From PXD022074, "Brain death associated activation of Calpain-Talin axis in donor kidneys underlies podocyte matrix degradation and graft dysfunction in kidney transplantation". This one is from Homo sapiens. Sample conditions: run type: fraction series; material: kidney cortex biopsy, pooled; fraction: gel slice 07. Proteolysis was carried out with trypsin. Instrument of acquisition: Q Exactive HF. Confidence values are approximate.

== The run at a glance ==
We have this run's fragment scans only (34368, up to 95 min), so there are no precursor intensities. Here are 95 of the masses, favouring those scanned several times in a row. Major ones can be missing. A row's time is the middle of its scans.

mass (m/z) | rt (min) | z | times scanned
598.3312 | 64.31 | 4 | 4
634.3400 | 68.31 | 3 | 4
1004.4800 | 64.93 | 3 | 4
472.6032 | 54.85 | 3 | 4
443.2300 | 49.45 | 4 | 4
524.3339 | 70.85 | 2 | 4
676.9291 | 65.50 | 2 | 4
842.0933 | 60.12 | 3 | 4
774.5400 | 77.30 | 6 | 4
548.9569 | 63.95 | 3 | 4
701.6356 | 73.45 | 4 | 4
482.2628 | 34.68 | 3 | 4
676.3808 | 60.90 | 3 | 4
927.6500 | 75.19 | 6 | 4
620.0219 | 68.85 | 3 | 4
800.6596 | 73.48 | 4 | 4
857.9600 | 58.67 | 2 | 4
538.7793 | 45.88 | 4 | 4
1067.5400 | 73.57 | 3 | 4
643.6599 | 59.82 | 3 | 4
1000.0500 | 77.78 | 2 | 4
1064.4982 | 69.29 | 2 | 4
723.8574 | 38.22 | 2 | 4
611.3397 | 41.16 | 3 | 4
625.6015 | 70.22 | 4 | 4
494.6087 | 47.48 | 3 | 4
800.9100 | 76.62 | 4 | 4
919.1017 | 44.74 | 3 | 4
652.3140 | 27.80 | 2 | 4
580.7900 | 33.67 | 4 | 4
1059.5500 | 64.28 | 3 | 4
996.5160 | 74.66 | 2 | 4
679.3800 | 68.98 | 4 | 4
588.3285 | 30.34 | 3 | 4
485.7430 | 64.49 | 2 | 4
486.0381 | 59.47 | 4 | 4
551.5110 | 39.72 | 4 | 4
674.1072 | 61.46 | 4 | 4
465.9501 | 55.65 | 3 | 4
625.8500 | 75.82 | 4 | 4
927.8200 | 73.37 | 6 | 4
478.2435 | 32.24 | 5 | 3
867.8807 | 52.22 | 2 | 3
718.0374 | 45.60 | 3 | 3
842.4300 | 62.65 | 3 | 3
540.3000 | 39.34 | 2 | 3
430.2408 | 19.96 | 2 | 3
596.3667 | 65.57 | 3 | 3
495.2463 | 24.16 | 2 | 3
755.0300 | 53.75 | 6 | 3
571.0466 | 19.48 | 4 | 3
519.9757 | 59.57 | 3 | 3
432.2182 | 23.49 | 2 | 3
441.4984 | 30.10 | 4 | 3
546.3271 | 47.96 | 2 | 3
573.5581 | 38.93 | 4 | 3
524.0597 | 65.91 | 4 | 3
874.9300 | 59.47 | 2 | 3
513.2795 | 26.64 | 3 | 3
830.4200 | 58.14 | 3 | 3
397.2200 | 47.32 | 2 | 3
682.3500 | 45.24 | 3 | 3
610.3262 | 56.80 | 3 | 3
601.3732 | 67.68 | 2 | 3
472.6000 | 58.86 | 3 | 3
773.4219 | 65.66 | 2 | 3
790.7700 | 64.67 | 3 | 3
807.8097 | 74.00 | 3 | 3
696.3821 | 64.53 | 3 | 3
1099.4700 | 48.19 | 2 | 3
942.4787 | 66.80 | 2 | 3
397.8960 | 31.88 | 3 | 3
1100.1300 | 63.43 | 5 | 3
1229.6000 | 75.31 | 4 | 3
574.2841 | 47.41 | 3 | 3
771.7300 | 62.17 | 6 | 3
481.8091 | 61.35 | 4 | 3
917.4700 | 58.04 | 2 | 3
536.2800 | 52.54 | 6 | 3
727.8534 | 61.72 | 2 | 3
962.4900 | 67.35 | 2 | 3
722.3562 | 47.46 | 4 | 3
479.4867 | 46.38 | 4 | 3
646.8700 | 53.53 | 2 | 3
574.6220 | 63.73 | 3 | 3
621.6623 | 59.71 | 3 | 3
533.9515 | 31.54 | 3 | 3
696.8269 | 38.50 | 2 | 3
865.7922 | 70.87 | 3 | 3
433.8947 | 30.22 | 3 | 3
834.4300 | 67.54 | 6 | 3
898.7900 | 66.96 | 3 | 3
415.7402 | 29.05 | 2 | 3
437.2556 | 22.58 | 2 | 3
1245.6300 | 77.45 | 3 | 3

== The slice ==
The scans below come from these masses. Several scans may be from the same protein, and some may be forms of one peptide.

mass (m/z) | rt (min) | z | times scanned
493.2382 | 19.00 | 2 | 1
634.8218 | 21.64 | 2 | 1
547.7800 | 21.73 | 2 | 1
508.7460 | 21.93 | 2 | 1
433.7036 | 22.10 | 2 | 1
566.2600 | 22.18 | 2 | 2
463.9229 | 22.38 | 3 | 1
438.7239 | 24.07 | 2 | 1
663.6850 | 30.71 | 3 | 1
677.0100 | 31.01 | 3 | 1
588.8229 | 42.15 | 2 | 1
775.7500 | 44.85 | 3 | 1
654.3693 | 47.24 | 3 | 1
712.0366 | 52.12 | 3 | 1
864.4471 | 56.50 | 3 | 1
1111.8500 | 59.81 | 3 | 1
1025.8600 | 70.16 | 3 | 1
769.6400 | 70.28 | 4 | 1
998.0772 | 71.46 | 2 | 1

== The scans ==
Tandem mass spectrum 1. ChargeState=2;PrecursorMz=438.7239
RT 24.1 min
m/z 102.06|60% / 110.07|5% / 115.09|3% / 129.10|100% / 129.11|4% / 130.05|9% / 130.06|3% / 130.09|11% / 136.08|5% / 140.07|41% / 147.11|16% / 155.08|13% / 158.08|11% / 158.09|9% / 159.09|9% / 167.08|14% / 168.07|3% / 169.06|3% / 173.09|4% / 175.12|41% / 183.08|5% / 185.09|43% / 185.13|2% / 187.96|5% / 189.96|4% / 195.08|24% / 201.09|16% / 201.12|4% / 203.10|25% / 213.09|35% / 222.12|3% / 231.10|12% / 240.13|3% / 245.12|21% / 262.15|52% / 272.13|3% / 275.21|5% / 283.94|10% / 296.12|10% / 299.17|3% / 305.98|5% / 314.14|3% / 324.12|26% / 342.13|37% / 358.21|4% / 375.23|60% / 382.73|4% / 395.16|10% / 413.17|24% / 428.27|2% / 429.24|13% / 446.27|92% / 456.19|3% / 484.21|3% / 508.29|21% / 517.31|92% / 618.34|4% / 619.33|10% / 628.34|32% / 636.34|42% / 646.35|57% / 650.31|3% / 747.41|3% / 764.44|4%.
Identified fragments: a1 = 102.06, immonium R = 129.11, y1-NH3 = 158.09, EA-CO internal = 173.09, y1 = 175.12, EA-H2O internal = 183.08, AL internal = 185.13, EA internal = 201.09, LS internal = 201.12, a2 = 203.10, b2-H2O = 213.09, b2 = 231.10, y2-NH3 = 245.12, y2 = 262.15, b3-H2O = 342.13, y3-NH3 = 358.21, y3 = 375.23, b4-H2O = 413.17, y4 = 446.27, b5-H2O = 484.21, y5 = 517.31, y6-H2O = 628.34, y6 = 646.35
What it could be:
  ETEAALSR (prob. 99%)
Protein: Huntingtin-interacting protein 1-related protein (HIP1R, O75146)

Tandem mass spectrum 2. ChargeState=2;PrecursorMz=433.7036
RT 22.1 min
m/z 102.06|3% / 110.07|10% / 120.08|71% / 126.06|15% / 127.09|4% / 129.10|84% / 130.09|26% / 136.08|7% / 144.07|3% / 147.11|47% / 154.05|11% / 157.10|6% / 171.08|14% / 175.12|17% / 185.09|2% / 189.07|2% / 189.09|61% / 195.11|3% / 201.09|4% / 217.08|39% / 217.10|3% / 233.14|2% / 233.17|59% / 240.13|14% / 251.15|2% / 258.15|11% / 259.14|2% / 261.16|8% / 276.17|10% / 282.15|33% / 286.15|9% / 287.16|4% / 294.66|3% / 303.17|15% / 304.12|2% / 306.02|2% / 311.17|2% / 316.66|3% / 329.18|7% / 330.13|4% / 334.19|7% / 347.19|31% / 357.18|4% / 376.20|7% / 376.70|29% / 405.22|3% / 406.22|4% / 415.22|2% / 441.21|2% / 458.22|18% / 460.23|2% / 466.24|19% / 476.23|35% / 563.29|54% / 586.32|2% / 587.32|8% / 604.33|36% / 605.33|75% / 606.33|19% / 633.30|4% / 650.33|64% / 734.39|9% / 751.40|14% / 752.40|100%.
Identified fragments: immonium E = 102.06, immonium Y = 136.08, y1 = 175.12, a2 = 189.09, b2 = 217.08, y4²⁺ = 282.15, y2-NH3 = 286.15, y2 = 303.17, b3 = 304.12, y5-H2O²⁺ = 316.66, y3 = 466.24, y4 = 563.29, y5-NH3 = 633.30, y5 = 650.33
What it could be:
  SESPYQR (prob. 98%)
Protein: Importin-4 (IPO4, Q8TEX9)

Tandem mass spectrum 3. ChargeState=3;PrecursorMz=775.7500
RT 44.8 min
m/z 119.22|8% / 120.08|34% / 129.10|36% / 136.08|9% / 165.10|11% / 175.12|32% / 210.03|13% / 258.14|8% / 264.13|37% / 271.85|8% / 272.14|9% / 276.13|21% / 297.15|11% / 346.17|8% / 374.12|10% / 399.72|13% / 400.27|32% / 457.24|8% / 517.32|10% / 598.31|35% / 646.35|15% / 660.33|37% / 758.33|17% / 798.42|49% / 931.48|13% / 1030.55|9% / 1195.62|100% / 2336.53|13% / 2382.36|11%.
Identified fragments: immonium F = 120.08, y1 = 175.12, b2 = 276.13, PAQ internal = 297.15, y6²⁺ = 399.72, y3 = 400.27, b8-H2O²⁺ = 457.24, b4 = 517.32, y10²⁺ = 598.31, b5 = 646.35, y6 = 798.42, b8 = 931.48, b9 = 1030.55, y10 = 1195.62
What it could be:
  FQKIEPSTVVPAQTPWDKPR picked at isotope +1 (prob. 90%)
Protein: Presequence protease, mitochondrial (PITRM1, Q5JRX3)

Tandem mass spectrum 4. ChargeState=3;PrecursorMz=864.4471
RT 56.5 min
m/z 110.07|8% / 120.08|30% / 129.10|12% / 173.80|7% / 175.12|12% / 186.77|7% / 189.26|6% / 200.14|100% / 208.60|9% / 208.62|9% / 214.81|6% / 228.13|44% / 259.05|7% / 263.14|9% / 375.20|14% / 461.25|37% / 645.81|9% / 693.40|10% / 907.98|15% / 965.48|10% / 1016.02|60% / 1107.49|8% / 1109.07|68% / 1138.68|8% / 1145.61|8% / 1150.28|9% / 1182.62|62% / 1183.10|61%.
Identified fragments: immonium F = 120.08, y1 = 175.12, a2 = 200.14, b2 = 228.13, b3 = 375.20, y4 = 461.25, y12²⁺ = 693.40, y16²⁺ = 907.98, y18²⁺ = 1016.02, y19²⁺ = 1109.07
What it could be:
  NIFWTDSNLDRIEVAKLDGTQR (prob. 90%)
Protein: Nidogen-1 (NID1, P14543)

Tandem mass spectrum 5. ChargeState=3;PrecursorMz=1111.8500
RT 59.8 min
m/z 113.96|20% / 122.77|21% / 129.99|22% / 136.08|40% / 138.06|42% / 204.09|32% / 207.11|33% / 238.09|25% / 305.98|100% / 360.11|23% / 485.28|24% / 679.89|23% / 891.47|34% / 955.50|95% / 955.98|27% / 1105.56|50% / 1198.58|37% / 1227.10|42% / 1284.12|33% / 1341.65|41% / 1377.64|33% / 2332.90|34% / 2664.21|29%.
Identified fragments: immonium Y = 136.08, a2 = 207.11, y16²⁺ = 891.47, y17²⁺ = 955.98, y20²⁺ = 1105.56, y22²⁺ = 1198.58, y23²⁺ = 1227.10, y26²⁺ = 1377.64
What it could be:
  AYEDTADDGGELADERPAFPMVTAPLAQ(+0.98)PER (prob. 40%)
Protein: Splicing regulator ARVCF (ARVCF, O00192), if the peptide is right

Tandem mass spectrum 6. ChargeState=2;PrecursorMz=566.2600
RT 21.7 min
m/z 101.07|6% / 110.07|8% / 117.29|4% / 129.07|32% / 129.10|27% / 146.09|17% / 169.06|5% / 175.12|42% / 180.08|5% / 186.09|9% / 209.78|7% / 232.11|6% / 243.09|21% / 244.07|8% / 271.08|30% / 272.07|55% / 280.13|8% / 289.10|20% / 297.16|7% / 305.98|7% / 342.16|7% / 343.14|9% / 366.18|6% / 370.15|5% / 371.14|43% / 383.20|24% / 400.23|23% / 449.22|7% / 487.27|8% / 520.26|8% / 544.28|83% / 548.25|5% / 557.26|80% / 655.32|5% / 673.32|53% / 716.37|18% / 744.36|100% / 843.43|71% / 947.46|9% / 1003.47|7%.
Identified fragments: a1 = 101.07, y1 = 175.12, b2-H2O = 271.08, b2-NH3 = 272.07, b2 = 289.10, b3-H2O = 370.15, b3-NH3 = 371.14, y3-NH3 = 383.20, y3 = 400.23, y4 = 487.27, y5 = 544.28, parent-H2O²⁺ = 557.26, y6-H2O = 655.32, y6 = 673.32, y7 = 744.36, y8 = 843.43, y9 = 1003.47
What it could be:
  QC(+57.02)VAEGSPQR (prob. 90%)
Protein: Nidogen-1 (NID1, P14543)

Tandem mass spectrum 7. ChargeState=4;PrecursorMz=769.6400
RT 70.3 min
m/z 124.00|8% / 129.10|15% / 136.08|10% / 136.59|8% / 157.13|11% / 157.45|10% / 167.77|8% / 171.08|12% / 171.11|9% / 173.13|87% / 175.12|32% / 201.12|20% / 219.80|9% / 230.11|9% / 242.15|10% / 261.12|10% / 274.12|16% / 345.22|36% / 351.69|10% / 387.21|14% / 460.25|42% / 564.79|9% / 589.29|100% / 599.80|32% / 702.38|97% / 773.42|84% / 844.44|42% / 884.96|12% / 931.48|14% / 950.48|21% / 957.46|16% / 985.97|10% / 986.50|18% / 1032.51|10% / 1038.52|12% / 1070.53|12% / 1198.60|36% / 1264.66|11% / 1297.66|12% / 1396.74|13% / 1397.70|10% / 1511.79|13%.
Identified fragments: LG internal = 171.11, a2 = 173.13, y1 = 175.12, b2 = 201.12, LGA internal = 242.15, MAA internal = 274.12, y3 = 345.22, y6²⁺ = 351.69, y7²⁺ = 387.21, y4 = 460.25, y5 = 589.29, b11²⁺ = 599.80, y6 = 702.38, y7 = 773.42, y8 = 844.44, b16²⁺ = 884.96, y9 = 931.48, b17²⁺ = 950.48, b8 = 957.46, b9 = 1070.53, b11 = 1198.60, b12 = 1297.66, b13 = 1396.74
What it could be:
  SLDVRQEELGAVVDKEMAATSAAIEDAVR picked at isotope +2 (prob. 99%)
Protein: Huntingtin-interacting protein 1-related protein (HIP1R, O75146)

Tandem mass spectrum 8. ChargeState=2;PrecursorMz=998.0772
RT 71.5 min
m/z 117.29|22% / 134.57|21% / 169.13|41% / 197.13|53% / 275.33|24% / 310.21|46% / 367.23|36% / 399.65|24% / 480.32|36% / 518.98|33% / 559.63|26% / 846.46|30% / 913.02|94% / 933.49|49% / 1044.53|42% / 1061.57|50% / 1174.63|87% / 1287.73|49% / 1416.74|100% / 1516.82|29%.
Identified fragments: PV-CO internal = 169.13, PV internal = 197.13, LPV internal = 310.21, b4 = 367.23, b5 = 480.32, y7 = 846.46, y16²⁺ = 913.02, y8 = 933.49, y9-NH3 = 1044.53, y9 = 1061.57, y10 = 1174.63, y11 = 1287.73, y12 = 1416.74
What it could be:
  GLPVLVELLQSETDKVVR (prob. 99%)
Protein: Splicing regulator ARVCF (ARVCF, O00192)

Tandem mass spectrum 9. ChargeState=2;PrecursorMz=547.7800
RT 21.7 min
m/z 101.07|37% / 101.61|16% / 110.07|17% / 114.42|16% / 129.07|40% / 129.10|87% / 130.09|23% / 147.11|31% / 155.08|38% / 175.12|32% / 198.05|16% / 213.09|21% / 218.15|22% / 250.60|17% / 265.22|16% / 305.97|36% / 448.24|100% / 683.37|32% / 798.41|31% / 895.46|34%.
Identified fragments: a2 = 101.07, immonium H = 110.07, b2 = 129.07, y1-H2O = 129.10, y1-NH3 = 130.09, y1 = 147.11, PD internal = 213.09, y2 = 218.15, y8²⁺ = 448.24, y6 = 683.37, y7 = 798.41, y8 = 895.46
What it could be:
  GAAPDSHQLAK (prob. 90%)
Protein: Speckle targeted PIP5K1A-regulated poly(A) polymerase (TUT1, Q9H6E5)

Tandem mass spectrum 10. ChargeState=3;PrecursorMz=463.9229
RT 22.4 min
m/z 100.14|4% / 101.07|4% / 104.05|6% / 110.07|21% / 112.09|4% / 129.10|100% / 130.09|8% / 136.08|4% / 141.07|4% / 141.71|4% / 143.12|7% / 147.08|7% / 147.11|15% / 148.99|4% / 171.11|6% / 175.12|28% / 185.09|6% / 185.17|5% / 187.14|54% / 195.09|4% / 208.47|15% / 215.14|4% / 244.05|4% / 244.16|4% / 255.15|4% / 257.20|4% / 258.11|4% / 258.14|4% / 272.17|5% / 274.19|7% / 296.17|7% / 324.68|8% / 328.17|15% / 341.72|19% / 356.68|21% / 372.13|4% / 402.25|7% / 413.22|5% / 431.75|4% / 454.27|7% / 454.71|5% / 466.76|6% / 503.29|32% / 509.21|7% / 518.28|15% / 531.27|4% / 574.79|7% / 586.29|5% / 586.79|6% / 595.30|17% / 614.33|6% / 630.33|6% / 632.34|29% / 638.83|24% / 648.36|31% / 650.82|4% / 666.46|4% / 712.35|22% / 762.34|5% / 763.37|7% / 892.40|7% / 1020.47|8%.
Identified fragments: immonium Q = 101.07, immonium M = 104.05, immonium R-NH3 = 112.09, y1 = 175.12, y2 = 274.19, y3 = 402.25, y4 = 503.29, y9²⁺ = 574.79, y5-H2O = 614.33, y10-NH3²⁺ = 630.33, y5 = 632.34, y10²⁺ = 638.83, y6 = 763.37, y8 = 1020.47
What it could be:
  LKKQEMETQVR (prob. 99%)
Protein: Huntingtin-interacting protein 1-related protein (HIP1R, O75146)

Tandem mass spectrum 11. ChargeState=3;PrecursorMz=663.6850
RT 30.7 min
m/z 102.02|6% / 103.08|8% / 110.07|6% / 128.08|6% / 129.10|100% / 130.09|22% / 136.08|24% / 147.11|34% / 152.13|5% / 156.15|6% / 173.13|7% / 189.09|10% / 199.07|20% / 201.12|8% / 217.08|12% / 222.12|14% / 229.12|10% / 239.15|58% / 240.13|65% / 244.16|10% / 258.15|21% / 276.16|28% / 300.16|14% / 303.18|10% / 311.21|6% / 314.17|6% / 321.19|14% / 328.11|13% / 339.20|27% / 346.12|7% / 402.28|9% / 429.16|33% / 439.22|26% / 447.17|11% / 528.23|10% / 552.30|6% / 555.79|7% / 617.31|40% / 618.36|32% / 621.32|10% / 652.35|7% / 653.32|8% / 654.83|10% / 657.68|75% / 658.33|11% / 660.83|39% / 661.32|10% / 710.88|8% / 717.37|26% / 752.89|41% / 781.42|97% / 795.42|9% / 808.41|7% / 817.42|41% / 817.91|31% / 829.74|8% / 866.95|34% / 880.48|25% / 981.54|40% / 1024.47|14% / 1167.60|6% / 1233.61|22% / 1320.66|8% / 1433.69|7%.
Identified fragments: y1-H2O = 129.10, y1-NH3 = 130.09, immonium Y = 136.08, y1 = 147.11, LS-CO internal = 173.13, LS internal = 201.12, VE internal = 229.12, b2-H2O = 239.15, b2-NH3 = 240.13, y2-H2O = 258.15, y2 = 276.16, VEA internal = 300.16, EAL internal = 314.17, b3-NH3 = 339.20, y3 = 439.22, y4 = 552.30, y10²⁺ = 617.31, parent-H2O³⁺ = 657.68, y11²⁺ = 660.83, y12²⁺ = 717.37, y13²⁺ = 752.89, y6 = 808.41, y14²⁺ = 817.42, y15²⁺ = 866.95, y10 = 1233.61, y11 = 1320.66
What it could be:
  QKVEALSPGDRQQIYEK (prob. 99%)
Protein: Presequence protease, mitochondrial (PITRM1, Q5JRX3)
Likely also present: DTETVYSEVRK, 2+, precursor 663.83. Ions: b2 = 217.08, b3 = 346.12, y3 = 402.28, b4 = 447.17, y5 = 618.36, y6 = 781.42, y8 = 981.54

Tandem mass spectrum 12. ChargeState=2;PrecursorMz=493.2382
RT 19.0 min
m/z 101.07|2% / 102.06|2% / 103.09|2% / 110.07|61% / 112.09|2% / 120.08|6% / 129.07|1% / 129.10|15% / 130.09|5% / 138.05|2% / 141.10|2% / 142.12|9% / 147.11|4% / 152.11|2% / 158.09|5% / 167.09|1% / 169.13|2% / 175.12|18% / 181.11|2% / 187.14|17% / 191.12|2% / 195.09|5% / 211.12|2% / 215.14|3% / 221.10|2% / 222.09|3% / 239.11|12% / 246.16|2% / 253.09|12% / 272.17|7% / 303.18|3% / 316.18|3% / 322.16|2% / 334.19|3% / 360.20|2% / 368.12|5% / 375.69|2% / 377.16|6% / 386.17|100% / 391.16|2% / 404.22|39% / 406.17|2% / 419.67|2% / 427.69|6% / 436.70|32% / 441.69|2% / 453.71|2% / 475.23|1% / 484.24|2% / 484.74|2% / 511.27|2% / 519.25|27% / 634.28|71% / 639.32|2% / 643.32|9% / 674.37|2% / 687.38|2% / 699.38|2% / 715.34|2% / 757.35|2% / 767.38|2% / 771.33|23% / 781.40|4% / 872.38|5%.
Identified fragments: GA-CO internal = 101.07, immonium H = 110.07, immonium R-NH3 = 112.09, GA internal = 129.07, y1-NH3 = 158.09, y1 = 175.12, a2 = 187.14, TH-CO internal = 211.12, b2 = 215.14, TH-H2O internal = 221.10, TH internal = 239.11, y2 = 246.16, HD internal = 253.09, y3 = 303.18, b3-H2O = 334.19, HDD internal = 368.12, y7-H2O²⁺ = 377.16, y7²⁺ = 386.17, y4 = 404.22, y8-H2O²⁺ = 427.69, y8²⁺ = 436.70, parent-H2O²⁺ = 484.24, parent-H2O²⁺ M+1 = 484.74, y5 = 519.25, y6 = 634.28, y7 = 771.33, y8 = 872.38
What it could be:
  LTHDDTGAR (prob. 99%)
Protein: Presequence protease, mitochondrial (PITRM1, Q5JRX3)

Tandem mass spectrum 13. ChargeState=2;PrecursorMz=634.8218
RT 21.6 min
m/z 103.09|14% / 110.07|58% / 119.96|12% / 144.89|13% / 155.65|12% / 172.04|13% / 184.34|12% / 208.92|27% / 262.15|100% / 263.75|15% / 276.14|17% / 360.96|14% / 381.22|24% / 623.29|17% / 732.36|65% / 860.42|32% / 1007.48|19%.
Identified fragments: immonium H = 110.07, y2 = 262.15, y7 = 732.36, y8 = 860.42, b10 = 1007.48
What it could be:
  ISAHQGAQVDSR (prob. 90%)
Protein: Tight junction protein ZO-3 (TJP3, O95049)

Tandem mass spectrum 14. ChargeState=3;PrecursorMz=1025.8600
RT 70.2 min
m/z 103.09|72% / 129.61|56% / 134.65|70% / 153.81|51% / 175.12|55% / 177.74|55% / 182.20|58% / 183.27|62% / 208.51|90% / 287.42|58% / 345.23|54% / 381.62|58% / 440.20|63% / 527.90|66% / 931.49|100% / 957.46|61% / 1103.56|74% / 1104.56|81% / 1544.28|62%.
Identified fragments: y1 = 175.12, y3 = 345.23, y9 = 931.49, b8 = 957.46, y11 = 1103.56, y11 M+1 = 1104.56
What it could be:
  SLDVRQEELGAVVDKEMAATSAAIEDAVR picked at isotope +2 (prob. 60%)
Protein: Huntingtin-interacting protein 1-related protein (HIP1R, O75146), if the peptide is right

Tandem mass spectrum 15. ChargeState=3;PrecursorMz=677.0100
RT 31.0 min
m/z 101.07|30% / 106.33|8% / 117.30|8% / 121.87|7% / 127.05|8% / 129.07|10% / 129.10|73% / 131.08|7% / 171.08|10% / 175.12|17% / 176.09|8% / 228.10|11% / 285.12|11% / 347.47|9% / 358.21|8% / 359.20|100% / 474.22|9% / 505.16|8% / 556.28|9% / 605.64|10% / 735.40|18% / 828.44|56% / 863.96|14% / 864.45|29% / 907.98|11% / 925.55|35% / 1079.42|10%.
Identified fragments: a2 = 101.07, b2 = 129.07, y1 = 175.12, b4-H2O = 285.12, y6²⁺ = 358.21, y3 = 359.20, SEKE internal = 474.22, y13²⁺ = 735.40, y15²⁺ = 828.44, y16²⁺ = 863.96, y8 = 925.55
What it could be:
  GASSAGEASEKEPLKLDPSR (prob. 90%)
Protein: Splicing regulator ARVCF (ARVCF, O00192)

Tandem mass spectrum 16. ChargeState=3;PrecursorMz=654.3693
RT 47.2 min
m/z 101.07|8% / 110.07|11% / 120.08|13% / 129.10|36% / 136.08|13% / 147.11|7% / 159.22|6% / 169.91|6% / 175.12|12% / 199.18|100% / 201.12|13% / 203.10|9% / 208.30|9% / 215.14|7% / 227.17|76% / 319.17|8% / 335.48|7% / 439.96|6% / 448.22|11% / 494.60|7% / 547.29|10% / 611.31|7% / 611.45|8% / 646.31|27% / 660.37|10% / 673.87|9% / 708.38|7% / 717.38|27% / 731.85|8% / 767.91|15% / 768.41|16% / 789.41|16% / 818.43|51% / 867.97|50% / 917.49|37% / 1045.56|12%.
Identified fragments: immonium Q = 101.07, y1 = 175.12, a2 = 199.18, VT internal = 201.12, TT internal = 203.10, b2 = 227.17, y3 = 319.17, y4 = 448.22, y5 = 547.29, y6 = 660.37, y12²⁺ = 673.87, y13-H2O²⁺ = 708.38, y13²⁺ = 717.38, y14²⁺ = 767.91, y14²⁺ M+1 = 768.41, y7 = 789.41, y15²⁺ = 818.43, y16²⁺ = 867.97, y8 = 917.49, y9 = 1045.56
What it could be:
  LLVTTSTSLQKEIVESGR (prob. 99%)
Protein: Huntingtin-interacting protein 1-related protein (HIP1R, O75146)

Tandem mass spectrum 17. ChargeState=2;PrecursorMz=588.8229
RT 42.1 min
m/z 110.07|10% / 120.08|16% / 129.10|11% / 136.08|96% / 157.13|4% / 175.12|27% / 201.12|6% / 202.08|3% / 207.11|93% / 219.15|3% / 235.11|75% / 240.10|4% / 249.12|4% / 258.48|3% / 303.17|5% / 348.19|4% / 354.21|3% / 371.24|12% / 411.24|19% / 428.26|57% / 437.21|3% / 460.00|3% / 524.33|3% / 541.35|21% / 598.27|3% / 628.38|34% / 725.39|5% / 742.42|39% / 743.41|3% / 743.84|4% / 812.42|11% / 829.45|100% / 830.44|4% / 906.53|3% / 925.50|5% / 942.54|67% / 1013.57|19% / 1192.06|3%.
Identified fragments: immonium Y = 136.08, y1 = 175.12, LS internal = 201.12, SN internal = 202.08, a2 = 207.11, b2 = 235.11, b3 = 348.19, y3-NH3 = 354.21, y3 = 371.24, y4-NH3 = 411.24, y4 = 428.26, y5 = 541.35, y6 = 628.38, y7-NH3 = 725.39, y7 = 742.42, y8-NH3 = 812.42, y8 = 829.45, y9 = 942.54, y10 = 1013.57
What it could be:
  YALSNSIGPVR (prob. 99%)
Protein: Nidogen-1 (NID1, P14543)

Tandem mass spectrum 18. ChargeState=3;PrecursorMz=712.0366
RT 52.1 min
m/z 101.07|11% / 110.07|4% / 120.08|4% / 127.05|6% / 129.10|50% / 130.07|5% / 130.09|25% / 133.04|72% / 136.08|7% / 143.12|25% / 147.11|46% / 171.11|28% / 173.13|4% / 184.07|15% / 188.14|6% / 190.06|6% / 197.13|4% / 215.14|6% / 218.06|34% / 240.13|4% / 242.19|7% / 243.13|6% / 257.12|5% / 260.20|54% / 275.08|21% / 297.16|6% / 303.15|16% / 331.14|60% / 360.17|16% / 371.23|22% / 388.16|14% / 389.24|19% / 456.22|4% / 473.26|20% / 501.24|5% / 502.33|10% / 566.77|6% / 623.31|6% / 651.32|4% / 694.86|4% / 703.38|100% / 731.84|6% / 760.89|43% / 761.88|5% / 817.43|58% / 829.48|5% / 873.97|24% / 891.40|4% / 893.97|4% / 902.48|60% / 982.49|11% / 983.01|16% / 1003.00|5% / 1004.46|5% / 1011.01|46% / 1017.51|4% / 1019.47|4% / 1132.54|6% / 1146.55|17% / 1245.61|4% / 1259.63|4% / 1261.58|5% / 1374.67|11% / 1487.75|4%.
Identified fragments: immonium Q = 101.07, y1-H2O = 129.10, y1-NH3 = 130.09, immonium C(cam) = 133.04, immonium Y = 136.08, a2 = 143.12, y1 = 147.11, b2 = 171.11, GC(+57.02)-CO internal = 190.06, IE-CO internal = 215.14, GC(+57.02) internal = 218.06, y2-H2O = 242.19, IE internal = 243.13, QQ internal = 257.12, y2 = 260.20, GC(+57.02)G internal = 275.08, a3 = 303.15, b3 = 331.14, a4 = 360.17, y3-H2O = 371.23, b4 = 388.16, y3 = 389.24, y11-NH3²⁺ = 694.86, y11²⁺ = 703.38, y12²⁺ = 760.89, y13²⁺ = 817.43, y7 = 829.48, y14²⁺ = 873.97, y15-NH3²⁺ = 893.97, y15²⁺ = 902.48, y16²⁺ = 982.49, y17²⁺ = 1011.01
What it could be:
  LGC(+57.02)GLLDYREQAQQIELK (prob. 99%)
Protein: Presequence protease, mitochondrial (PITRM1, Q5JRX3)

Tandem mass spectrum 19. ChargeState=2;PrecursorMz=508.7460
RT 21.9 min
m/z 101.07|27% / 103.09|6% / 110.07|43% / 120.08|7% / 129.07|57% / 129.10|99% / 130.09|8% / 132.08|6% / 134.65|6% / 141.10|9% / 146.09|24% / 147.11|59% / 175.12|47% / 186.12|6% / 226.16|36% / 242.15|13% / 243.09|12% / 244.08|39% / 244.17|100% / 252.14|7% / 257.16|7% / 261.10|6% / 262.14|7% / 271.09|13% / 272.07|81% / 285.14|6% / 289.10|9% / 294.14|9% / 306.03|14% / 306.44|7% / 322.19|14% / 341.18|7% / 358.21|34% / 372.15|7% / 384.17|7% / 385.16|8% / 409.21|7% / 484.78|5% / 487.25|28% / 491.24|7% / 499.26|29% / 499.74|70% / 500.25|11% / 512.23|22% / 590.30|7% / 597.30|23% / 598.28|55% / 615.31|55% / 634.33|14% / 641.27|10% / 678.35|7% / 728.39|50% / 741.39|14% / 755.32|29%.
Identified fragments: a1 = 101.07, y1-H2O = 129.10, y1-NH3 = 130.09, y1 = 147.11, y2-H2O = 226.16, LQ internal = 242.15, y2 = 244.17, a2 = 261.10, b2-H2O = 271.09, b2-NH3 = 272.07, b2 = 289.10, y3-NH3 = 341.18, y3 = 358.21, QEN internal = 372.15, b3-H2O = 384.17, b3-NH3 = 385.16, y4 = 487.25, parent-H2O²⁺ = 499.74, b4-H2O = 512.23, y5-H2O = 597.30, y5-NH3 = 598.28, y5 = 615.31, b5-H2O = 641.27, y6 = 728.39, b6-H2O = 755.32
What it could be:
  QC(+57.02)LQENPK (prob. 99%)
Protein: Presequence protease, mitochondrial (PITRM1, Q5JRX3)

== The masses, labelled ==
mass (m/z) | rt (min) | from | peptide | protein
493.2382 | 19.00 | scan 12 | LTHDDTGAR | PITRM1
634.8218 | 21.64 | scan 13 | ISAHQGAQVDSR | TJP3
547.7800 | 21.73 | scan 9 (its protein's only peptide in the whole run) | GAAPDSHQLAK | TUT1 (rests on one peptide)
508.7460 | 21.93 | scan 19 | QC(+57.02)LQENPK | PITRM1
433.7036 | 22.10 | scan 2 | SESPYQR | IPO4
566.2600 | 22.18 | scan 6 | QC(+57.02)VAEGSPQR | NID1
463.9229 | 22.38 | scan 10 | LKKQEMETQVR | HIP1R
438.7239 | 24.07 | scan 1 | ETEAALSR | HIP1R
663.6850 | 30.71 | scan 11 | QKVEALSPGDRQQIYEK | PITRM1
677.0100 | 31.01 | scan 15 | GASSAGEASEKEPLKLDPSR | ARVCF
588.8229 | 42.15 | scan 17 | YALSNSIGPVR | NID1
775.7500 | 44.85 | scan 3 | FQKIEPSTVVPAQTPWDKPR picked at isotope +1 | PITRM1
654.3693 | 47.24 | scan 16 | LLVTTSTSLQKEIVESGR | HIP1R
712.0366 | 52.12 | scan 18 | LGC(+57.02)GLLDYREQAQQIELK | PITRM1
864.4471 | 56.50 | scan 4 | NIFWTDSNLDRIEVAKLDGTQR | NID1
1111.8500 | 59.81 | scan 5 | AYEDTADDGGELADERPAFPMVTAPLAQ(+0.98)PER (only a guess) | ARVCF, if the peptide is right
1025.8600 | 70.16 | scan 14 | SLDVRQEELGAVVDKEMAATSAAIEDAVR picked at isotope +2 (uncertain) | HIP1R, if the peptide is right
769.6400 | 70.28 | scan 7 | SLDVRQEELGAVVDKEMAATSAAIEDAVR picked at isotope +2 | HIP1R
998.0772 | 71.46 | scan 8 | GLPVLVELLQSETDKVVR | ARVCF

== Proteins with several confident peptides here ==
- Scans 1, 7, 10 and 16: 4 peptides of Huntingtin-interacting protein 1-related protein (HIP1R, O75146). These scans cover residues 579-586, 771-799, 836-853 and 976-986 of its 1068 residues. Scan 14 may belong here too.
- Scans 3, 11, 12, 18 and 19: 5 peptides of Presequence protease, mitochondrial (PITRM1, Q5JRX3). These scans cover residues 67-75, 288-307, 476-483, 524-540 and 625-642 of its 1037 residues.
- Scans 4, 6 and 17: 3 peptides of Nidogen-1 (NID1, P14543). These scans cover residues 424-433, 651-661 and 1034-1055 of its 1247 residues.
- Scans 8 and 15: 2 peptides of Splicing regulator ARVCF (ARVCF, O00192). These scans cover residues 710-727 and 913-932 of its 962 residues. Scan 5 may belong here too.